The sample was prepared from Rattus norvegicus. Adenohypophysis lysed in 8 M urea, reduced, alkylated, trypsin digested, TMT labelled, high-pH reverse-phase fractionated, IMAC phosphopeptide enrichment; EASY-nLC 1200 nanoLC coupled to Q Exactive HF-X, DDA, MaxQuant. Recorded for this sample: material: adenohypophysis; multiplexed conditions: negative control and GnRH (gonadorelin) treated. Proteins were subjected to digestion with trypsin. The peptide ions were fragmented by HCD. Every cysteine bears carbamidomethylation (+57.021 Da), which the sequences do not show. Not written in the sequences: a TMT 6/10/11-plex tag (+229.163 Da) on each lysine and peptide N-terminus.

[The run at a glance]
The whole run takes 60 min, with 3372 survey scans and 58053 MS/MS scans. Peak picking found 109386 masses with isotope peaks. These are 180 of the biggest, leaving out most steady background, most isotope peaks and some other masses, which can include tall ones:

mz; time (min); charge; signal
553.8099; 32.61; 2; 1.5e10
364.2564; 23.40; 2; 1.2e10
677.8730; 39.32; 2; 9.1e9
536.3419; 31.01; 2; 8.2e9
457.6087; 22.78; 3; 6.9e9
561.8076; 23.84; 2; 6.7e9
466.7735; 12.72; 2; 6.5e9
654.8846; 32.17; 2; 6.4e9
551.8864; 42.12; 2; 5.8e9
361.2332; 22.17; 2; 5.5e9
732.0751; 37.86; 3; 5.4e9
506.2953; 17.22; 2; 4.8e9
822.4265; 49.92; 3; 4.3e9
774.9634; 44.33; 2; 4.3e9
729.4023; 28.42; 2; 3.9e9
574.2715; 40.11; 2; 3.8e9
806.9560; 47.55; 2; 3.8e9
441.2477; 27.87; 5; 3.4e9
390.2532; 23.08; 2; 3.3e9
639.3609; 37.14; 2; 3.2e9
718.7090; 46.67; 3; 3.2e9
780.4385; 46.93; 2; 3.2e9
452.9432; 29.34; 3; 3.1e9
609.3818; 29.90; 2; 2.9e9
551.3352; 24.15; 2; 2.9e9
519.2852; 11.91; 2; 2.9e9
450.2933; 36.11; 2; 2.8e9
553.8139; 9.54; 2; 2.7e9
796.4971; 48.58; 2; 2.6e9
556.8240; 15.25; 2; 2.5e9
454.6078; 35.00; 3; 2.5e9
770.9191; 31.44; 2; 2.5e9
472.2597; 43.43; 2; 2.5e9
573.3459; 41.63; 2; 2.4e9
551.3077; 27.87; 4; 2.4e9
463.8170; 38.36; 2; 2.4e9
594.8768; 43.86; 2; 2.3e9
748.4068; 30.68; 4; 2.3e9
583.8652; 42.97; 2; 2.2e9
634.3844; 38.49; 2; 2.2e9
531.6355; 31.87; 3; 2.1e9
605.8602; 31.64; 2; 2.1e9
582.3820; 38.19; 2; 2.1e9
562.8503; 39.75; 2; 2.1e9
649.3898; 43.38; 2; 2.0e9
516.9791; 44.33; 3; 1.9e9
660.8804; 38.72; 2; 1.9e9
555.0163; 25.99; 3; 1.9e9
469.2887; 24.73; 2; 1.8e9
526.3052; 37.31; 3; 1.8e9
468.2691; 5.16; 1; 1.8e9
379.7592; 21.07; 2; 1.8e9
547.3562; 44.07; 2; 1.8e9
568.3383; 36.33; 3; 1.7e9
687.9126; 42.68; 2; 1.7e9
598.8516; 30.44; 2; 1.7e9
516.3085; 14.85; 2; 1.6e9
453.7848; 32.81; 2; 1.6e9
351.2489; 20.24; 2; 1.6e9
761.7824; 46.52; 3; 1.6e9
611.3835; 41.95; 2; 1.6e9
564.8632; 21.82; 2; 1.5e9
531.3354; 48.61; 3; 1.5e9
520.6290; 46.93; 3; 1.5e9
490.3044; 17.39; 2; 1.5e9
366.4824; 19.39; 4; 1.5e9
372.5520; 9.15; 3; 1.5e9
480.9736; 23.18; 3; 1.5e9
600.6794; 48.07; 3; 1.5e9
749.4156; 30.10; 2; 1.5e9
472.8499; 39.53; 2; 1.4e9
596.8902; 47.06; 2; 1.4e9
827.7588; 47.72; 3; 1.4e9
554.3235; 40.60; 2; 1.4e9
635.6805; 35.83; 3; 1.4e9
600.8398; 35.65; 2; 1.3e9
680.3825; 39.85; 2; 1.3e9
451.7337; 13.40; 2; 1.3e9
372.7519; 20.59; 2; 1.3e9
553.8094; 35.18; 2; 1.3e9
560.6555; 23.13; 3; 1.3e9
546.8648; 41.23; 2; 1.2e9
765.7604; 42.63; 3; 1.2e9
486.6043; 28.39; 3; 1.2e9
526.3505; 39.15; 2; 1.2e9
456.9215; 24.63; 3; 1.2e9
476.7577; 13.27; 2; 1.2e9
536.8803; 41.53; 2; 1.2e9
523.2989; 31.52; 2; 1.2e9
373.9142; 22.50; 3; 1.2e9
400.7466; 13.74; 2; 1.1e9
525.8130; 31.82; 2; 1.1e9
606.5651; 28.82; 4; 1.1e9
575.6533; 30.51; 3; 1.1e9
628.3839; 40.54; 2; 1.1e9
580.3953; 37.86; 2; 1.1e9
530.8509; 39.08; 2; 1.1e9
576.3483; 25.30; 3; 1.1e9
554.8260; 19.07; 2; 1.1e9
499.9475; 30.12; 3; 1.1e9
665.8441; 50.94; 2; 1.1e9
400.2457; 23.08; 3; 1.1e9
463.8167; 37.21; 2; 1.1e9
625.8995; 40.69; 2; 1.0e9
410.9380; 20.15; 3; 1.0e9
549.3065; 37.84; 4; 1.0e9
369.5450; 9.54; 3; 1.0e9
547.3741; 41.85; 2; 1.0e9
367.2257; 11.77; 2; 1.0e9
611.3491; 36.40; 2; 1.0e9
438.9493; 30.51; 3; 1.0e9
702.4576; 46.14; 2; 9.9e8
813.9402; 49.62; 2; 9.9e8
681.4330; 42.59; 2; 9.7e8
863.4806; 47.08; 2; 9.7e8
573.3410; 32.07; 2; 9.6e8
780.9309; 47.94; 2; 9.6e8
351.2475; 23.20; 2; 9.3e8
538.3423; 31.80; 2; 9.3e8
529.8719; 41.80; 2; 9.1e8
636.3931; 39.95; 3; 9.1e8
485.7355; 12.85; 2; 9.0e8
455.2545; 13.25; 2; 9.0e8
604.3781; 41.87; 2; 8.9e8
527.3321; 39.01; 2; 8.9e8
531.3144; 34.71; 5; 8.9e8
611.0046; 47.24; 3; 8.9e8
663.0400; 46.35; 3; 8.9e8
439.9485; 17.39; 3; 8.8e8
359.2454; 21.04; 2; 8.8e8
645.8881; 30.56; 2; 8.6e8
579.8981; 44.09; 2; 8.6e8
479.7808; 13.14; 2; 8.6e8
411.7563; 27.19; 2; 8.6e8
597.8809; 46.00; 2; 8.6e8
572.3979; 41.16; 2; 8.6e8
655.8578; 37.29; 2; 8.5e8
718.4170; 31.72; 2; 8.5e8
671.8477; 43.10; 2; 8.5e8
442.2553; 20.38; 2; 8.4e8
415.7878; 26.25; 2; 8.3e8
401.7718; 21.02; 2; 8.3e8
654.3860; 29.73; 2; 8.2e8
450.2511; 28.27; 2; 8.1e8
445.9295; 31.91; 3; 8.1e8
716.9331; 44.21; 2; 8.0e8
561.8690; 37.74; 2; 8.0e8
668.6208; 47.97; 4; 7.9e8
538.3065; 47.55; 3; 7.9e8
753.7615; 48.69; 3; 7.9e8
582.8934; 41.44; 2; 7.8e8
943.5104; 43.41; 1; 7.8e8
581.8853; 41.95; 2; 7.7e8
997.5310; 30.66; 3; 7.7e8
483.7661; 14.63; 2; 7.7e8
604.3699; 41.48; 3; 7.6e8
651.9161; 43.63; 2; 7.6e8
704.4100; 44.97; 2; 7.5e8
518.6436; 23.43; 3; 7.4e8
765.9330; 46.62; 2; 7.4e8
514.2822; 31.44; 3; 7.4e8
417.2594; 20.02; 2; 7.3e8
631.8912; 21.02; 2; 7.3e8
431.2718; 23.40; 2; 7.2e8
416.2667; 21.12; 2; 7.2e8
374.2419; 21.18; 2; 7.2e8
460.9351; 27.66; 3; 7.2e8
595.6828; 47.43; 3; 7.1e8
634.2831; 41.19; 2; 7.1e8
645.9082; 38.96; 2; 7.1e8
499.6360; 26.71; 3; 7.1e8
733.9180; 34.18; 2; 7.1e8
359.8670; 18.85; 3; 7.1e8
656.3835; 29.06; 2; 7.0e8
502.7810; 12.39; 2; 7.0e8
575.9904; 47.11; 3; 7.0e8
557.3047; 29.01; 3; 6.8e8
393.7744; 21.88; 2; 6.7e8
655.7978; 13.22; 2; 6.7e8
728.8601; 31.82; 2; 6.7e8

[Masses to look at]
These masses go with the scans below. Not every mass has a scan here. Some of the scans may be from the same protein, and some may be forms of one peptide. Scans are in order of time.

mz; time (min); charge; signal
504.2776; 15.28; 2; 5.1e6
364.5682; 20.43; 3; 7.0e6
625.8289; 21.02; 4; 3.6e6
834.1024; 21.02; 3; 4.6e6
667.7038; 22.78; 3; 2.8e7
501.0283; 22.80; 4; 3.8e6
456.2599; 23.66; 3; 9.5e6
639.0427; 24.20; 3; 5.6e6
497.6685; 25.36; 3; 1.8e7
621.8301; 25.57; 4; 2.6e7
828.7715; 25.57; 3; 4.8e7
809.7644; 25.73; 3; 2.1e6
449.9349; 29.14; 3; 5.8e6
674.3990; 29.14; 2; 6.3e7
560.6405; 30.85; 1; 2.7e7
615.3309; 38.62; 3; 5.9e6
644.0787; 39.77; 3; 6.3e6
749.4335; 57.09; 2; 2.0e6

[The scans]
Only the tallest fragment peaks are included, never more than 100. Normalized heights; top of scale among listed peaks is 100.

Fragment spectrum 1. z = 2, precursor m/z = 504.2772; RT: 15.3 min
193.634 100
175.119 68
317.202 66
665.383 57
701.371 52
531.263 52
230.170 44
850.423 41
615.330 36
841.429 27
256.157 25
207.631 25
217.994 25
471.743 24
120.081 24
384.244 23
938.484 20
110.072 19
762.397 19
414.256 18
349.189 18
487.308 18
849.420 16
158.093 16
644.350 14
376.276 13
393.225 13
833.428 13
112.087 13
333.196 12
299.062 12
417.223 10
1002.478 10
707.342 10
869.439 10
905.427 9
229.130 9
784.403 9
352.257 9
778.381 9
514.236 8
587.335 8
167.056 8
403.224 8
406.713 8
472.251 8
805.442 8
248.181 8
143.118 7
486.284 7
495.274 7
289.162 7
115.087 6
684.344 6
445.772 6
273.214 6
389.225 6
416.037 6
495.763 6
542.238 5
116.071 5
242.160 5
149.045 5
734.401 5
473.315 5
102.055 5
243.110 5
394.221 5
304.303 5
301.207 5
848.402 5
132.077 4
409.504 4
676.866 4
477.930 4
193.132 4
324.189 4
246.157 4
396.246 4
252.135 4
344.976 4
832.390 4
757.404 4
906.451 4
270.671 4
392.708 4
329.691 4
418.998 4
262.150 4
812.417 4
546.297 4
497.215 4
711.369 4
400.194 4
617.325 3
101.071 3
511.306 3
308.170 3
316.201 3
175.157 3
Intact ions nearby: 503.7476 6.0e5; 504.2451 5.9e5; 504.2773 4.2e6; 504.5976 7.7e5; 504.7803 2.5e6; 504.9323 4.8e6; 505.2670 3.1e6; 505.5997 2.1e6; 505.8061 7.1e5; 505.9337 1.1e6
Ions assigned:
175.119: y1
246.157: y2
393.225: y3
707.342: y6
301.207: b1
486.284: b3
615.330: b4
762.397: b5
833.428: b6
158.093: y1-NH3
229.130: y2-NH3
273.214: a1
587.335: a4
734.401: a5
805.442: a6
495.274: precursor-H2O++
495.763: precursor-NH3++
101.071: immonium Q
102.055: immonium E
112.087: immonium R-NH3
120.081: immonium F
230.170: intact tag
Sequence: AGQEFAR
Certainty: very likely
Probable co-eluting peptide: SPPPGM[Oxidation]GLNQNR (3+, m/z 504.93): y2 289.162, b2 414.256, y3 417.223, b3 511.306, y4 531.263, y5 644.350, b5 665.383, y6 701.371, b6 812.417, y7 848.402, b7 869.439, y8 905.427, y9 1002.478

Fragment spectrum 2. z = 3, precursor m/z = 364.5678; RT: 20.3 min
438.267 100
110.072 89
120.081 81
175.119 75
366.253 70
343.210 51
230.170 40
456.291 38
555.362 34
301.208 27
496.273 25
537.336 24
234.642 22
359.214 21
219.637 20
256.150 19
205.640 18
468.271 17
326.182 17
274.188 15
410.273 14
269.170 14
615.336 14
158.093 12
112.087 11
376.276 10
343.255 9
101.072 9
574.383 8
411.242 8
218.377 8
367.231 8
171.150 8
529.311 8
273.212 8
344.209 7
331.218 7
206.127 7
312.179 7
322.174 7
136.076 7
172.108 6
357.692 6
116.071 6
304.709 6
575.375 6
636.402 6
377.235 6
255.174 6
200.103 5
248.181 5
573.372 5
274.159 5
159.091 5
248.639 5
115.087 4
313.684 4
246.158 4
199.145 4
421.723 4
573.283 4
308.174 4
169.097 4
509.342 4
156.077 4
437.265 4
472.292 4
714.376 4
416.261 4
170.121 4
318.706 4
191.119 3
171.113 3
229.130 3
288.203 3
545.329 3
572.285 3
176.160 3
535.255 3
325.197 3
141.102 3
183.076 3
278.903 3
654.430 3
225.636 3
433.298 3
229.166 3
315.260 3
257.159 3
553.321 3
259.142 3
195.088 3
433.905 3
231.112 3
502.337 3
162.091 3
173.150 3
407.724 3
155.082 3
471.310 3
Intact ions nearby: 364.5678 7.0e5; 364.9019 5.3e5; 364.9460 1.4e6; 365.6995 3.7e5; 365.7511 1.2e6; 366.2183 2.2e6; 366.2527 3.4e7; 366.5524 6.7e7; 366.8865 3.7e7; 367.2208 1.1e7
Ions assigned:
175.119: y1
246.158: y2
343.210: y3
172.108: y3++
456.291: y4
555.362: y5
654.430: y6
301.208: b1
438.267: b2
219.637: b2++
537.336: b3
269.170: b3++
636.402: b4
318.706: b4++
158.093: y1-NH3
229.130: y2-NH3
325.197: y3-H2O
326.182: y3-NH3
273.212: a1
410.273: a2
509.342: a3
141.102: internal-PA-CO
169.097: internal-PA
171.150: internal-VV-CO
199.145: internal-VV
110.072: immonium H
112.087: immonium R-NH3
230.170: intact tag
Sequence: AHVVLPAR
Certainty: near certain

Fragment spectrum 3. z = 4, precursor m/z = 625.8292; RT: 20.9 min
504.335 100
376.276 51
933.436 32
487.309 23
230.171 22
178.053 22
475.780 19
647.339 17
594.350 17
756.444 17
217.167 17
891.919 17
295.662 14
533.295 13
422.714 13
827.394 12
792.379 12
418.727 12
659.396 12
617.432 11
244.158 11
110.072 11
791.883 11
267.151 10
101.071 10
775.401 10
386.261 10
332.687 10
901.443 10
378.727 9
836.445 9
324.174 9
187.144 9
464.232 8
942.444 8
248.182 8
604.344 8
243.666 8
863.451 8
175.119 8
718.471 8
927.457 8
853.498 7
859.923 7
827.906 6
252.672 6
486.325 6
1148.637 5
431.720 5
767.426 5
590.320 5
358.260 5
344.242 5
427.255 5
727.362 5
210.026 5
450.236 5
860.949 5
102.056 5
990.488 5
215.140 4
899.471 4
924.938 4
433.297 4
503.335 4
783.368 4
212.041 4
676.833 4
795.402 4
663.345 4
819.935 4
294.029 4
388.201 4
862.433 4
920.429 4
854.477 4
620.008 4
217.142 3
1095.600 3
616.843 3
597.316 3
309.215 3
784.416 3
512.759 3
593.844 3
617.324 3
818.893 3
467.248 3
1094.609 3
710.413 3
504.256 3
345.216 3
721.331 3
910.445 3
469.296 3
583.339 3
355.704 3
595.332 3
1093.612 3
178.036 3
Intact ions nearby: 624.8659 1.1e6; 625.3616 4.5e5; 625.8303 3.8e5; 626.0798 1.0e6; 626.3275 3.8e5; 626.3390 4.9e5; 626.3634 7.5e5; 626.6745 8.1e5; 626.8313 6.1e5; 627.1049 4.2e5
Ions assigned:
376.276: y1
504.335: y2
252.672: y2++
309.215: y3++
718.471: y4
1148.637: y8
784.416: y12++
819.935: y13++
863.451: y14++
386.261: b2
533.295: b3
590.320: b4
647.339: b5
775.401: b6
862.433: b7
990.488: b9
676.833: b12++
727.362: b13++
791.883: b14++
827.394: b15++
891.919: b16++
942.444: b17++
486.325: y2-H2O
487.309: y2-NH3
244.158: y2-NH3++
469.296: b3-CH4SO
583.339: b5-CH4SO
783.368: b14-NH3++
818.893: b15-NH3++
933.436: b17-H2O++
358.260: a2
187.144: internal-TI-CO
215.140: internal-TI
101.071: immonium Q
102.056: immonium E
110.072: immonium H
230.171: intact tag
792.379: b14++ isotope
Sequence: GVM[Oxidation]GGQSAGPQHTEAETIQK
Certainty: near certain
Probable co-eluting peptide: THEIGCPPPPEGK (3+, m/z 626.34): y2 433.297, b3 597.316, y4 659.396, y5 756.444, b5 767.426, y6 853.498, b6 927.457

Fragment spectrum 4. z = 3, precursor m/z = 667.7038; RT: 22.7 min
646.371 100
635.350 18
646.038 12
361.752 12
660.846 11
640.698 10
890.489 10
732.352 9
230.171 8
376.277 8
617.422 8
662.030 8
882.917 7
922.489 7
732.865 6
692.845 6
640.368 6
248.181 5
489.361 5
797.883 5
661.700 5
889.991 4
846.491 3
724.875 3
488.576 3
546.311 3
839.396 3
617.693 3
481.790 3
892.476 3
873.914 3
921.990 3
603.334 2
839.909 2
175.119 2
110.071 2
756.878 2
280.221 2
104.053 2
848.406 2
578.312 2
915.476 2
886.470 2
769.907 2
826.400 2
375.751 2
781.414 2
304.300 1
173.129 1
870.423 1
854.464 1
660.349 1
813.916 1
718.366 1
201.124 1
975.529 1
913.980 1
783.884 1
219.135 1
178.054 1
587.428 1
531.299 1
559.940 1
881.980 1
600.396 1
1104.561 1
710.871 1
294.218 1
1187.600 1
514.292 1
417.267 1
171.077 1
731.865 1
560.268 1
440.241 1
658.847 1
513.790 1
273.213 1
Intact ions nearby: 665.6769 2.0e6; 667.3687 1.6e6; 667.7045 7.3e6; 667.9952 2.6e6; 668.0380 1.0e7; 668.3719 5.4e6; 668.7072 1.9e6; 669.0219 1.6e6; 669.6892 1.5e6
Ions assigned:
376.277: y1
489.361: y2
617.422: y3
846.491: y5
975.529: y6
587.428: b1
294.218: b1++
375.751: b2++
513.790: b4++
578.312: b5++
692.845: b7++
756.878: b8++
600.396: y3-NH3
646.371: precursor-CH4SO+++
661.700: precursor-H2O+++
662.030: precursor-NH3+++
104.053: immonium M
230.171: intact tag
514.292: b4++ isotope
Sequence: KYM[Oxidation]EENDQLK
Certainty: near certain

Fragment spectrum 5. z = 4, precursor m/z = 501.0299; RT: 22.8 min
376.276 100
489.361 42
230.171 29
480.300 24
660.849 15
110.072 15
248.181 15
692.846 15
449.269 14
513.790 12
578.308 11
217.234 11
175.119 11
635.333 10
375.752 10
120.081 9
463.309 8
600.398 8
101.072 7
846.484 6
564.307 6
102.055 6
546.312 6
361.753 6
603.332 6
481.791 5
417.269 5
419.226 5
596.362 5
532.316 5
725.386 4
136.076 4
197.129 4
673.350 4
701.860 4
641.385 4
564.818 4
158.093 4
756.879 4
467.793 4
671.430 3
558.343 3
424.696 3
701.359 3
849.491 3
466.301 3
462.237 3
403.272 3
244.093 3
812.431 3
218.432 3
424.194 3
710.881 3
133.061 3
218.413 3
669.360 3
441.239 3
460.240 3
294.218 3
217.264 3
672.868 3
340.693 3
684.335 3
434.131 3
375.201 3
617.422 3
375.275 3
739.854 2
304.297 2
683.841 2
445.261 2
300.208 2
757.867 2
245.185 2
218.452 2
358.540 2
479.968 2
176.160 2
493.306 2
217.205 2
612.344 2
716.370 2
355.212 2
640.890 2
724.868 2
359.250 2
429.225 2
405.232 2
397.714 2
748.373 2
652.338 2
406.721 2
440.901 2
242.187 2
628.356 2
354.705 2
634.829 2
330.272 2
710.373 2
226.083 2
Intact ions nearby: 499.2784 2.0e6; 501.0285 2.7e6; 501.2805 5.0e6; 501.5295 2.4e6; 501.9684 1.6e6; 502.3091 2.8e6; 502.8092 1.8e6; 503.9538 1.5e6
The same neutral mass as scan 4, at another charge and at about the same time. Recurring here: scan 4's b4++, b5++, b7++, b8++, y1, y2, y3 and y5.
Ions assigned:
376.276: y1
489.361: y2
245.185: y2++
617.422: y3
846.484: y5
294.218: b1++
375.752: b2++
449.269: b3++
513.790: b4++
578.308: b5++
635.333: b6++
692.846: b7++
756.879: b8++
359.250: y1-NH3
600.398: y3-NH3
683.841: b7-H2O++
684.335: b7-NH3++
226.083: internal-EN-H2O
244.093: internal-EN
101.072: immonium Q
102.055: immonium E
136.076: immonium Y
230.171: intact tag
Sequence: KYM[Oxidation]EENDQLK
Certainty: near certain

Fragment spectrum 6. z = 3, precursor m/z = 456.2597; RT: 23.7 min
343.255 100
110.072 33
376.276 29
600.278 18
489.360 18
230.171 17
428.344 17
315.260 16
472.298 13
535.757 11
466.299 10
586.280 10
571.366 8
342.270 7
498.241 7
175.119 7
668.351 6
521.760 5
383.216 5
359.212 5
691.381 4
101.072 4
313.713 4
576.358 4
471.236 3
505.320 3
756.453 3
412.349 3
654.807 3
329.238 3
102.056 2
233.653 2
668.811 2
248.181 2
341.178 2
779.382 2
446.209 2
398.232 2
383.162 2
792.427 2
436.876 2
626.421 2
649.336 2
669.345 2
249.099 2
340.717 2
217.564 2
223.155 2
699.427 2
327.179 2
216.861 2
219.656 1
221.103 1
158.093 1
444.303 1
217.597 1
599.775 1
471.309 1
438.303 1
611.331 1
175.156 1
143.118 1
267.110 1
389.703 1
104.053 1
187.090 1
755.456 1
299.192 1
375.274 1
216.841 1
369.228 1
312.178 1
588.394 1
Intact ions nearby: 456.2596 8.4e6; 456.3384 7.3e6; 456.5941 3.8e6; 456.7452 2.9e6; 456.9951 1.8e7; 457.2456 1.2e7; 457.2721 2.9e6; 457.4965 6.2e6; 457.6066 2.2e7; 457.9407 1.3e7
Ions assigned:
175.119: y1
312.178: y2
383.216: y3
498.241: y4
611.331: y5
668.351: y6
359.212: b1
472.298: b2
571.366: b3
699.427: b4
756.453: b5
158.093: y1-NH3
779.382: y7-NH3
389.703: y7-H2O++
444.303: a2
101.072: immonium Q
102.056: immonium E
110.072: immonium H
230.171: intact tag
Sequence: EIVQGIDAHR
Certainty: near certain

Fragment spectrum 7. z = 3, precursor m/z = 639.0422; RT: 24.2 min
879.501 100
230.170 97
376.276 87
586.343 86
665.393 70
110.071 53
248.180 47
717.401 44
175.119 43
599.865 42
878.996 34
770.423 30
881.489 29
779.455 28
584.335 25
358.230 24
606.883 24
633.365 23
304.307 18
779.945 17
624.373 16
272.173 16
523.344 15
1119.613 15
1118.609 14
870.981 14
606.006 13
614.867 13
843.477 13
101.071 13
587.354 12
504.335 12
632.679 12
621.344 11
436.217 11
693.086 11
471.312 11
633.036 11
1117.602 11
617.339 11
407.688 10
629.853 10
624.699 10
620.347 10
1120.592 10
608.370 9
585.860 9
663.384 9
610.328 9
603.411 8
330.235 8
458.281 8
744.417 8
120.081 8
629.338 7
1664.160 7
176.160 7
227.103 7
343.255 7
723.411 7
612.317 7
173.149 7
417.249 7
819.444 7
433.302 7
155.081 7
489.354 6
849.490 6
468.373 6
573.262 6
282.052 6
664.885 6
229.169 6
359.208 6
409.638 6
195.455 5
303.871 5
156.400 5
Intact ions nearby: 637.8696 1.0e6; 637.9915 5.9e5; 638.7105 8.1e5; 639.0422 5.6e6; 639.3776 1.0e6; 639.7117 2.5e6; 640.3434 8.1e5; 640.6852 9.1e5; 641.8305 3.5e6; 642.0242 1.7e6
Ions assigned:
376.276: y1
620.347: y3
717.401: y4
359.208: y4++
614.867: y7++
665.393: y8++
779.455: y10++
358.230: b1
471.312: b2
586.343: b3
744.417: b5
599.865: b7++
770.423: b10++
330.235: a1
633.036: precursor-H2O+++
633.365: precursor-NH3+++
101.071: immonium Q
230.170: intact tag
Sequence: QLDTGPKPEDK
Certainty: near certain

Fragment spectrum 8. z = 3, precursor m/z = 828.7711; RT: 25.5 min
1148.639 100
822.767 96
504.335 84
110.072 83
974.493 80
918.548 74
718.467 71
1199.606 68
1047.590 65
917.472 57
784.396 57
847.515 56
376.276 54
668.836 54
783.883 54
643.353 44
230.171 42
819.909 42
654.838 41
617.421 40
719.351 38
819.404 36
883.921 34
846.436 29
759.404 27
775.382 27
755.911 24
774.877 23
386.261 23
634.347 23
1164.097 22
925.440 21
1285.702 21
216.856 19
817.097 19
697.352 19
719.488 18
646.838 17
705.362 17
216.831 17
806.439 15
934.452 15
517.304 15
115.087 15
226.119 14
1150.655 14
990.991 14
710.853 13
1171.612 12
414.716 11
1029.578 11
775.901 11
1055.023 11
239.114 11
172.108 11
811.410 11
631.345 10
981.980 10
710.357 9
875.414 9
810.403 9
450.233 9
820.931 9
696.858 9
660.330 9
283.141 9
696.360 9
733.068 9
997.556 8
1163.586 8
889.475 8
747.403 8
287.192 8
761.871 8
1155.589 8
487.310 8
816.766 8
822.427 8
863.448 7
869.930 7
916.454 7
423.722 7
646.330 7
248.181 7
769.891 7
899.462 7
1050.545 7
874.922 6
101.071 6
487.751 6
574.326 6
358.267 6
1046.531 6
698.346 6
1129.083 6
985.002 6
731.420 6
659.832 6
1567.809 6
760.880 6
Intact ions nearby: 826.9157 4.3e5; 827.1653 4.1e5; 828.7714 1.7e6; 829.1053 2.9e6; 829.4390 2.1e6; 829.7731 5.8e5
Against scan 3, the neutral mass is about 16.00 Da lighter. Recurring here: that scan's b2, y1, y2, y4, y8 and y14++. Shifted by that mass: that scan's b3 to 517.304, b4 to 574.326, b5 to 631.345, b6 to 759.404, b7 to 846.436.
Ions assigned:
376.276: y1
504.335: y2
617.421: y3
718.467: y4
847.515: y5
918.548: y6
1047.590: y7
1148.639: y8
1285.702: y9
643.353: y9++
755.911: y11++
863.448: y14++
287.192: b1
386.261: b2
517.304: b3
574.326: b4
631.345: b5
759.404: b6
846.436: b7
917.472: b8
974.493: b9
1199.606: b11
668.836: b12++
783.883: b14++
819.404: b15++
883.921: b16++
934.452: b17++
990.991: b18++
1055.023: b19++
487.310: y2-NH3
1029.578: y7-H2O
634.347: y9-H2O++
775.901: y12-NH3++
899.462: b8-H2O
659.832: b12-H2O++
660.330: b12-NH3++
710.357: b13-H2O++
710.853: b13-NH3++
774.877: b14-H2O++
810.403: b15-H2O++
874.922: b16-H2O++
875.414: b16-NH3++
925.440: b17-H2O++
981.980: b18-H2O++
358.267: a2
889.475: a8
1171.612: a11
822.767: precursor-H2O+++
226.119: internal-PQ
239.114: internal-HT
283.141: internal-GPQ
101.071: immonium Q
110.072: immonium H
230.171: intact tag
775.382: b14-H2O++ isotope
819.909: b15++ isotope
Sequence: GVMGGQSAGPQHTEAETIQK
Certainty: near certain

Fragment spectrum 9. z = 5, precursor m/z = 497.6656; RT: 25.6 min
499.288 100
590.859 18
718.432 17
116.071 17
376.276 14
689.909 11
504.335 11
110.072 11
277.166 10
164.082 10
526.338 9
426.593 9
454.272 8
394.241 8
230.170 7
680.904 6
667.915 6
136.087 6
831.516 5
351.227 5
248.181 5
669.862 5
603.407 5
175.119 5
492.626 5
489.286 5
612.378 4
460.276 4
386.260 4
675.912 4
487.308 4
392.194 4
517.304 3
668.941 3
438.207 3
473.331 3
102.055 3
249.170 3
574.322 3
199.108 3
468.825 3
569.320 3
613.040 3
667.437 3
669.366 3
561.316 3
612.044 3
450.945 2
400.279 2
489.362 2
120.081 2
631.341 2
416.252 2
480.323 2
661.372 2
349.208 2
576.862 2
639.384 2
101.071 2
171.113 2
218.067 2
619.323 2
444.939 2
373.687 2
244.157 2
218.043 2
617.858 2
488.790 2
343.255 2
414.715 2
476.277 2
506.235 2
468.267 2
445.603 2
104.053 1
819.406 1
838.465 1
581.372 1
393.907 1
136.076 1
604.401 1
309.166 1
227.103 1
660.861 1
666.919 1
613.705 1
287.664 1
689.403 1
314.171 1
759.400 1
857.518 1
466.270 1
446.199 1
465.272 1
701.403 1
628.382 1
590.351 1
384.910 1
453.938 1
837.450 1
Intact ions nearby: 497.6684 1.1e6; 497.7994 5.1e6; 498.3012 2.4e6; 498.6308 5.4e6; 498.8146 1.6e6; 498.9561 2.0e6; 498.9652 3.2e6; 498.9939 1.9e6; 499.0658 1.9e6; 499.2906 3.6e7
Same neutral mass as scan 8, in a different charge state and at about the same time. Recurring here: scan 8's b2, b3, b4, b5, b6, b15++, y1 and y2.
Ions assigned:
376.276: y1
504.335: y2
386.260: b2
517.304: b3
574.322: b4
631.341: b5
759.400: b6
819.406: b15++
487.308: y2-NH3
244.157: y2-NH3++
351.227: y4-NH3++
499.288: b3-H2O
101.071: immonium Q
102.055: immonium E
104.053: immonium M
110.072: immonium H
230.170: intact tag
Sequence: GVMGGQSAGPQHTEAETIQK
Certainty: very likely

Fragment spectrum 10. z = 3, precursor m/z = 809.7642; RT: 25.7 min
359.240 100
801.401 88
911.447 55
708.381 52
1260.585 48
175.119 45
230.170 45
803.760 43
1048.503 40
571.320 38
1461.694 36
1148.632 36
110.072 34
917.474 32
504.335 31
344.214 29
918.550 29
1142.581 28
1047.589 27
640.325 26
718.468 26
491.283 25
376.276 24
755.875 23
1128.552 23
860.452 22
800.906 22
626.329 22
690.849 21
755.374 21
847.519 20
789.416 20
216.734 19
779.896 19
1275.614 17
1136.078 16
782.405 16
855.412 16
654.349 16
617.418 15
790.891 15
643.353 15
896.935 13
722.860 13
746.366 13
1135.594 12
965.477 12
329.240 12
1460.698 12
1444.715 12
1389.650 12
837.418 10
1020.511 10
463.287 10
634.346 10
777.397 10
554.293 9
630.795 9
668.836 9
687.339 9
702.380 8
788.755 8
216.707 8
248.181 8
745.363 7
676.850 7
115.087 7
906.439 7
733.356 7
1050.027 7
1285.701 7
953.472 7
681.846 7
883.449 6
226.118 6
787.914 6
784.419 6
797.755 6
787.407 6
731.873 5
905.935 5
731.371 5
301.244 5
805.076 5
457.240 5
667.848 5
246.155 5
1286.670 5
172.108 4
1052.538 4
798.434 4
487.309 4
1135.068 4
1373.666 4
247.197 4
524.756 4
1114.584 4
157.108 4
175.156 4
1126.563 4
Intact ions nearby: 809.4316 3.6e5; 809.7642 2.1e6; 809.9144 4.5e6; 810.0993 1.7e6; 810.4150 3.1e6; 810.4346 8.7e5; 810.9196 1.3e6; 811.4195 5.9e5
Against scan 8, this peptide measures about 57.02 Da lighter. Recurring here: scan 8's y3, y4, y5, y6, y7, y8, y9 and y9++. Shifted by that mass: that scan's b2 to 329.240 (b1 here), b6 to 702.380 (b5 here), b7 to 789.416 (b6 here), b8 to 860.452 (b7 here), b9 to 917.474 (b8 here).
Ions assigned:
376.276: y1
504.335: y2
617.418: y3
718.468: y4
847.519: y5
918.550: y6
1047.589: y7
1148.632: y8
1285.701: y9
643.353: y9++
784.419: y12++
1050.027: y18++
329.240: b1
702.380: b5
789.416: b6
860.452: b7
917.474: b8
1142.581: b10
640.325: b11++
690.849: b12++
755.374: b13++
790.891: b14++
855.412: b15++
905.935: b16++
487.309: y2-NH3
634.346: y9-H2O++
681.846: b12-H2O++
746.366: b13-H2O++
896.935: b16-H2O++
953.472: b17-H2O++
301.244: a1
1114.584: a10
803.760: precursor-H2O+++
226.118: internal-AGP
110.072: immonium H
230.170: intact tag
755.875: b13++ isotope
906.439: b16++ isotope
Sequence: VMGGQSAGPQHTEAETIQK
Certainty: near certain

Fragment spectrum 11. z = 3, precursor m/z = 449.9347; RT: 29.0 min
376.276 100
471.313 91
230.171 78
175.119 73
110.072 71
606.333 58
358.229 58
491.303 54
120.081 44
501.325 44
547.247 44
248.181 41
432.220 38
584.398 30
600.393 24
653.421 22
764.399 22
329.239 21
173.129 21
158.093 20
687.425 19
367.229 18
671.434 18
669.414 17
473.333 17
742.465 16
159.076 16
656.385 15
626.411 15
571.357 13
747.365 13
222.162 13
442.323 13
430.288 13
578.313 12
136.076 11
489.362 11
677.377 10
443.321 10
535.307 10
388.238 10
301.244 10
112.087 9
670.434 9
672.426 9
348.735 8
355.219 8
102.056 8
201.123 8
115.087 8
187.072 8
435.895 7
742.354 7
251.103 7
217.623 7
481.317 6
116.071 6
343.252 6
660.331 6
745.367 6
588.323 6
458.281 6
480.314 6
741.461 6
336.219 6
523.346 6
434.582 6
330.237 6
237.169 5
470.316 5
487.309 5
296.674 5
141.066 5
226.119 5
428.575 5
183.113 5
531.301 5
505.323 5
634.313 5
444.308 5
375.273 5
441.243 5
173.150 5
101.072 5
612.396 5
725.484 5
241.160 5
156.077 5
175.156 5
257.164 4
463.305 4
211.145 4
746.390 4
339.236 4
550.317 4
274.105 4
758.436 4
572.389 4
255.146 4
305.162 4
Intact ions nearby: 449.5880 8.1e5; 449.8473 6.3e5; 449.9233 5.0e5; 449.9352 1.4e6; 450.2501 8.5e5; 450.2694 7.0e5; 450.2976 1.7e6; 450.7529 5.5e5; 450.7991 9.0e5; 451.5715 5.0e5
Ions assigned:
376.276: y1
491.303: y2
606.333: y3
764.399: y5
358.229: b1
471.313: b2
584.398: b3
671.434: b4
742.465: b5
588.323: y3-H2O
746.390: y5-H2O
653.421: b4-H2O
330.237: a1
443.321: a2
274.105: internal-SAD
101.072: immonium Q
230.171: intact tag
Sequence: QILSADDK
Certainty: near certain

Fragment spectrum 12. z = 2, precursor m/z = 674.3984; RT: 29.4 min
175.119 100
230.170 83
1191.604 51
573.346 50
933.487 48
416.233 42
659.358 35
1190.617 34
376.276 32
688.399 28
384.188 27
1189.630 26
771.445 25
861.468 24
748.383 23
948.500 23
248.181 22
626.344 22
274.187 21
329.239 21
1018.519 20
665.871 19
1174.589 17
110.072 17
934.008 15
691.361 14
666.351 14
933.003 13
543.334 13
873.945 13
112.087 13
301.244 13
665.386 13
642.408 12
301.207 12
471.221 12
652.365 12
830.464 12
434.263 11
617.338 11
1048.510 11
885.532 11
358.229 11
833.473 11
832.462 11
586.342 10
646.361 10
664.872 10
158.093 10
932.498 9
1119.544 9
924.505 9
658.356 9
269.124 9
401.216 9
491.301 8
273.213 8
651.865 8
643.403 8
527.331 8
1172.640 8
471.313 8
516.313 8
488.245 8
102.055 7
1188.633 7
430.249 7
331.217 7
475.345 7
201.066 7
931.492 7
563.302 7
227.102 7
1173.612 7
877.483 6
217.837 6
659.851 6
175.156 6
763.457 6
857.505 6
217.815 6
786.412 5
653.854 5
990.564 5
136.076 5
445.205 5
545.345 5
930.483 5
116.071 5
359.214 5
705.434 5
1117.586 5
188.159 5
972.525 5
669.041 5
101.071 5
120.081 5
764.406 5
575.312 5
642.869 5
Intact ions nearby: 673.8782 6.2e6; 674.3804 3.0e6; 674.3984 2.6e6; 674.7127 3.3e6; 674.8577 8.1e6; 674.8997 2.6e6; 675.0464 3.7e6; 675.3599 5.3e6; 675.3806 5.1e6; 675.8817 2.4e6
Same neutral mass as scan 11, at another charge and at about the same time. Recurring here: that scan's b1, b2, y1, y2 and y5.
Ions assigned:
376.276: y1
491.301: y2
764.406: y5
877.483: y6
990.564: y7
358.229: b1
471.313: b2
857.505: b6
972.525: b7
659.358: y4-H2O
665.386: precursor-H2O++
101.071: immonium Q
230.170: intact tag
Sequence: QILSADDK
Certainty: very likely
Probable co-eluting peptide: ADFQGISPER (2+, m/z 674.86): y1 175.119, y3 401.216, b2 416.233, y4 488.245, b3 563.302, y6 658.356, b4 691.361, b5 748.383, y7 786.412, b6 861.468, b7 948.500, y9 1048.510, b9 1174.589

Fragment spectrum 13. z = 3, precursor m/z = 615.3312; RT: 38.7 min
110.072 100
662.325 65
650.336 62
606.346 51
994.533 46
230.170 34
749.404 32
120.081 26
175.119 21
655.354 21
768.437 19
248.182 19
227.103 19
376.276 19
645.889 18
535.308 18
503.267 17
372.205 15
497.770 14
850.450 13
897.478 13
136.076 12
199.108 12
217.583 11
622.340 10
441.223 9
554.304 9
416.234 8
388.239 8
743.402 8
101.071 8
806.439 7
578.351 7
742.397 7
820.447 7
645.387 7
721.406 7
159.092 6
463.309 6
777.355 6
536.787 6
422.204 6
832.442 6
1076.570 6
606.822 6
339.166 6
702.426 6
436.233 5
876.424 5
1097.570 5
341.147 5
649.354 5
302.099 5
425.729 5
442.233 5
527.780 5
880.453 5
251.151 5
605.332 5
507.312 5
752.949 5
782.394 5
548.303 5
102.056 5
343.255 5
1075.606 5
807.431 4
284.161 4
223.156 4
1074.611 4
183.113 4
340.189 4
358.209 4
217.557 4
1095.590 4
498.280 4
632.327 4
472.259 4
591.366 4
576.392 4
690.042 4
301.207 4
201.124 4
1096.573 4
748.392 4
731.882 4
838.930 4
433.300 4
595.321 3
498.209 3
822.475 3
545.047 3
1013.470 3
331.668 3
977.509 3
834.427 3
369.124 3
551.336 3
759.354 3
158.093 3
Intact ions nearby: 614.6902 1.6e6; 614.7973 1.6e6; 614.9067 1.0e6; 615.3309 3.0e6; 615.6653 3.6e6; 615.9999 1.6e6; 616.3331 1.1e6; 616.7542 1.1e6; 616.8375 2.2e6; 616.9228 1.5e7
Ions assigned:
175.119: y1
441.223: y3
554.304: y4
655.354: y5
768.437: y6
897.478: y7
994.533: y8
497.770: y8++
1095.590: y9
301.207: b1
416.234: b2
503.267: b3
650.336: b4
749.404: b5
850.450: b6
158.093: y1-NH3
880.453: y7-NH3
977.509: y8-NH3
632.327: b4-H2O
832.442: b6-H2O
388.239: a2
622.340: a4
721.406: a5
183.113: internal-VT-H2O
199.108: internal-TP
201.124: internal-VT
223.156: internal-LH-CO
227.103: internal-PE
251.151: internal-LH
340.189: internal-PEI
102.056: immonium E
110.072: immonium H
120.081: immonium F
230.170: intact tag
Sequence: ADSFVTPEITLHER
Certainty: near certain

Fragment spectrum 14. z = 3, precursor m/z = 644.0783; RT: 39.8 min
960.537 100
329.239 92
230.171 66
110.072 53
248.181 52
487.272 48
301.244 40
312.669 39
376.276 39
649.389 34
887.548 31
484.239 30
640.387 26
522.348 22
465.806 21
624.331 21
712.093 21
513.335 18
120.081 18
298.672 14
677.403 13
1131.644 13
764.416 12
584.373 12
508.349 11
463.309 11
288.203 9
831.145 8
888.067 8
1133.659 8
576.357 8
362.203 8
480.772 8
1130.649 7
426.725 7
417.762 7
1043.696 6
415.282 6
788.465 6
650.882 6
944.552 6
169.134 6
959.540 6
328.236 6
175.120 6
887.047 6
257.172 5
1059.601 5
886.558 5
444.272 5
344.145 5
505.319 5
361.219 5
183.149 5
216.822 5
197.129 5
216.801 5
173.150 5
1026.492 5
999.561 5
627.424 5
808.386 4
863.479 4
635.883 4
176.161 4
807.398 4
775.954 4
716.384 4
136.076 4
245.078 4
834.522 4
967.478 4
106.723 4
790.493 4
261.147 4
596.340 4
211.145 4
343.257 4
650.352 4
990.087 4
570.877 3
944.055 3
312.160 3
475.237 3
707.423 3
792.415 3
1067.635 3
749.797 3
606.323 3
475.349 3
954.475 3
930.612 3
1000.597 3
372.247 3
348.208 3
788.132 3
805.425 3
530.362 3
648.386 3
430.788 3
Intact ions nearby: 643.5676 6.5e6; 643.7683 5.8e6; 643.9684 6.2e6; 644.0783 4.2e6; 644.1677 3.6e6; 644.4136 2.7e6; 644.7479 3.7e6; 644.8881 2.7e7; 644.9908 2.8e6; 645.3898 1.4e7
Ions assigned:
376.276: y1
505.319: y2
576.357: y3
677.403: y4
790.493: y5
887.548: y6
444.272: y6++
343.257: b1
415.282: b3++
930.612: b4
465.806: b4++
1043.696: b5
522.348: b5++
570.877: b6++
627.424: b7++
513.335: b5-H2O++
230.171: intact tag
Sequence: LKETIPLTAEK
Certainty: near certain

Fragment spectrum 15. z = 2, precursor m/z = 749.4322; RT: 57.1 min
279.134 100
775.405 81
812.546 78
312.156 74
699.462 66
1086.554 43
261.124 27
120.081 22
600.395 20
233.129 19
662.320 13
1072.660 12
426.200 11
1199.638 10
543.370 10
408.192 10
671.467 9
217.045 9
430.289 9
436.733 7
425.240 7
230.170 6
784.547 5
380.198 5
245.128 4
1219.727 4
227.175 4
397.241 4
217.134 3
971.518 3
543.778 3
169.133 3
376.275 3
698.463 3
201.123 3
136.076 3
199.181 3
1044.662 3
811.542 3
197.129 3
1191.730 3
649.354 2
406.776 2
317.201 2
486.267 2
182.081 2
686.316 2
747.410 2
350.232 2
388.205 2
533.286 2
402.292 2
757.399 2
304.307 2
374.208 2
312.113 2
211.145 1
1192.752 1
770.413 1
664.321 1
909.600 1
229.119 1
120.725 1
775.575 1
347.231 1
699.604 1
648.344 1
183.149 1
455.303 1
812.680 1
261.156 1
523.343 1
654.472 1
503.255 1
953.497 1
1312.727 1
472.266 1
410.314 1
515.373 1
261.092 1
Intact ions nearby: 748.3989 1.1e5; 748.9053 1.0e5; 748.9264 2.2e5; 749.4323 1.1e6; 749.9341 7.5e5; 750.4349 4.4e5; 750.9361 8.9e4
Ions assigned:
182.081: y1
279.134: y2
426.200: y3
686.316: y5
317.201: b1
430.289: b2
543.370: b3
600.395: b4
699.462: b5
812.546: b6
909.600: b7
1072.660: b8
1219.727: b9
261.124: y2-H2O
408.192: y3-H2O
402.292: a2
515.373: a3
671.467: a5
784.547: a6
1044.662: a8
1191.730: a9
183.149: internal-IP-CO
199.181: internal-II-CO
211.145: internal-IP
217.134: internal-FP-CO
227.175: internal-II
245.128: internal-FP
374.208: internal-IPY
120.081: immonium F
136.076: immonium Y
230.170: intact tag
Sequence: SIIGVIPYFPY
Certainty: near certain

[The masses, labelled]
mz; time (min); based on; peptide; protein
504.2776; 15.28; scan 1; AGQEFAR; Poglut2
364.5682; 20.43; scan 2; AHVVLPAR; Poglut2
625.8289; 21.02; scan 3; GVM[Oxidation]GGQSAGPQHTEAETIQK; Uso1
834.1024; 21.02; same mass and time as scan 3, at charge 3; GVM[Oxidation]GGQSAGPQHTEAETIQK; Uso1
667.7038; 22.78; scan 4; KYM[Oxidation]EENDQLK; Bcap31
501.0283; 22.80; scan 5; KYM[Oxidation]EENDQLK; Bcap31
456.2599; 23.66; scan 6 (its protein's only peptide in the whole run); EIVQGIDAHR; Fggy (rests on one peptide)
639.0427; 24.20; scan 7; QLDTGPKPEDK; Bclaf3
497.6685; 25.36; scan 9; GVMGGQSAGPQHTEAETIQK; Uso1
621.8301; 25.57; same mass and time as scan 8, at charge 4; GVMGGQSAGPQHTEAETIQK; Uso1
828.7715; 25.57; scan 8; GVMGGQSAGPQHTEAETIQK; Uso1
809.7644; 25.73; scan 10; VMGGQSAGPQHTEAETIQK; Uso1
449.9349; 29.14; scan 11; QILSADDK; Strap
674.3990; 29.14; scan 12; QILSADDK; Strap
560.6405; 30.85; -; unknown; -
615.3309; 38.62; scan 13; ADSFVTPEITLHER; Bclaf3
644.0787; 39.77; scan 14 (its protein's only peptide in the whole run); LKETIPLTAEK; Ccnd2 (rests on one peptide)
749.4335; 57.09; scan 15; SIIGVIPYFPY; Prpsap2

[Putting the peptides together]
- Scans 1 and 2: 2 peptides of Protein O-glucosyltransferase 2 (Poglut2, A0A8I6AI78). These scans cover residues 41-48 and 438-444 of its 515 residues.
- Scans 3, 8, 9 and 10: 2 peptides of General vesicular transport factor p115 (Uso1, P41542). These scans cover residues 6-25 of its 959 residues.
- Scans 7 and 13: 2 peptides of BCLAF1 and THRAP3 family member 3 (Bclaf3, B2GUW9). These scans cover residues 395-405 and 486-499 of its 744 residues.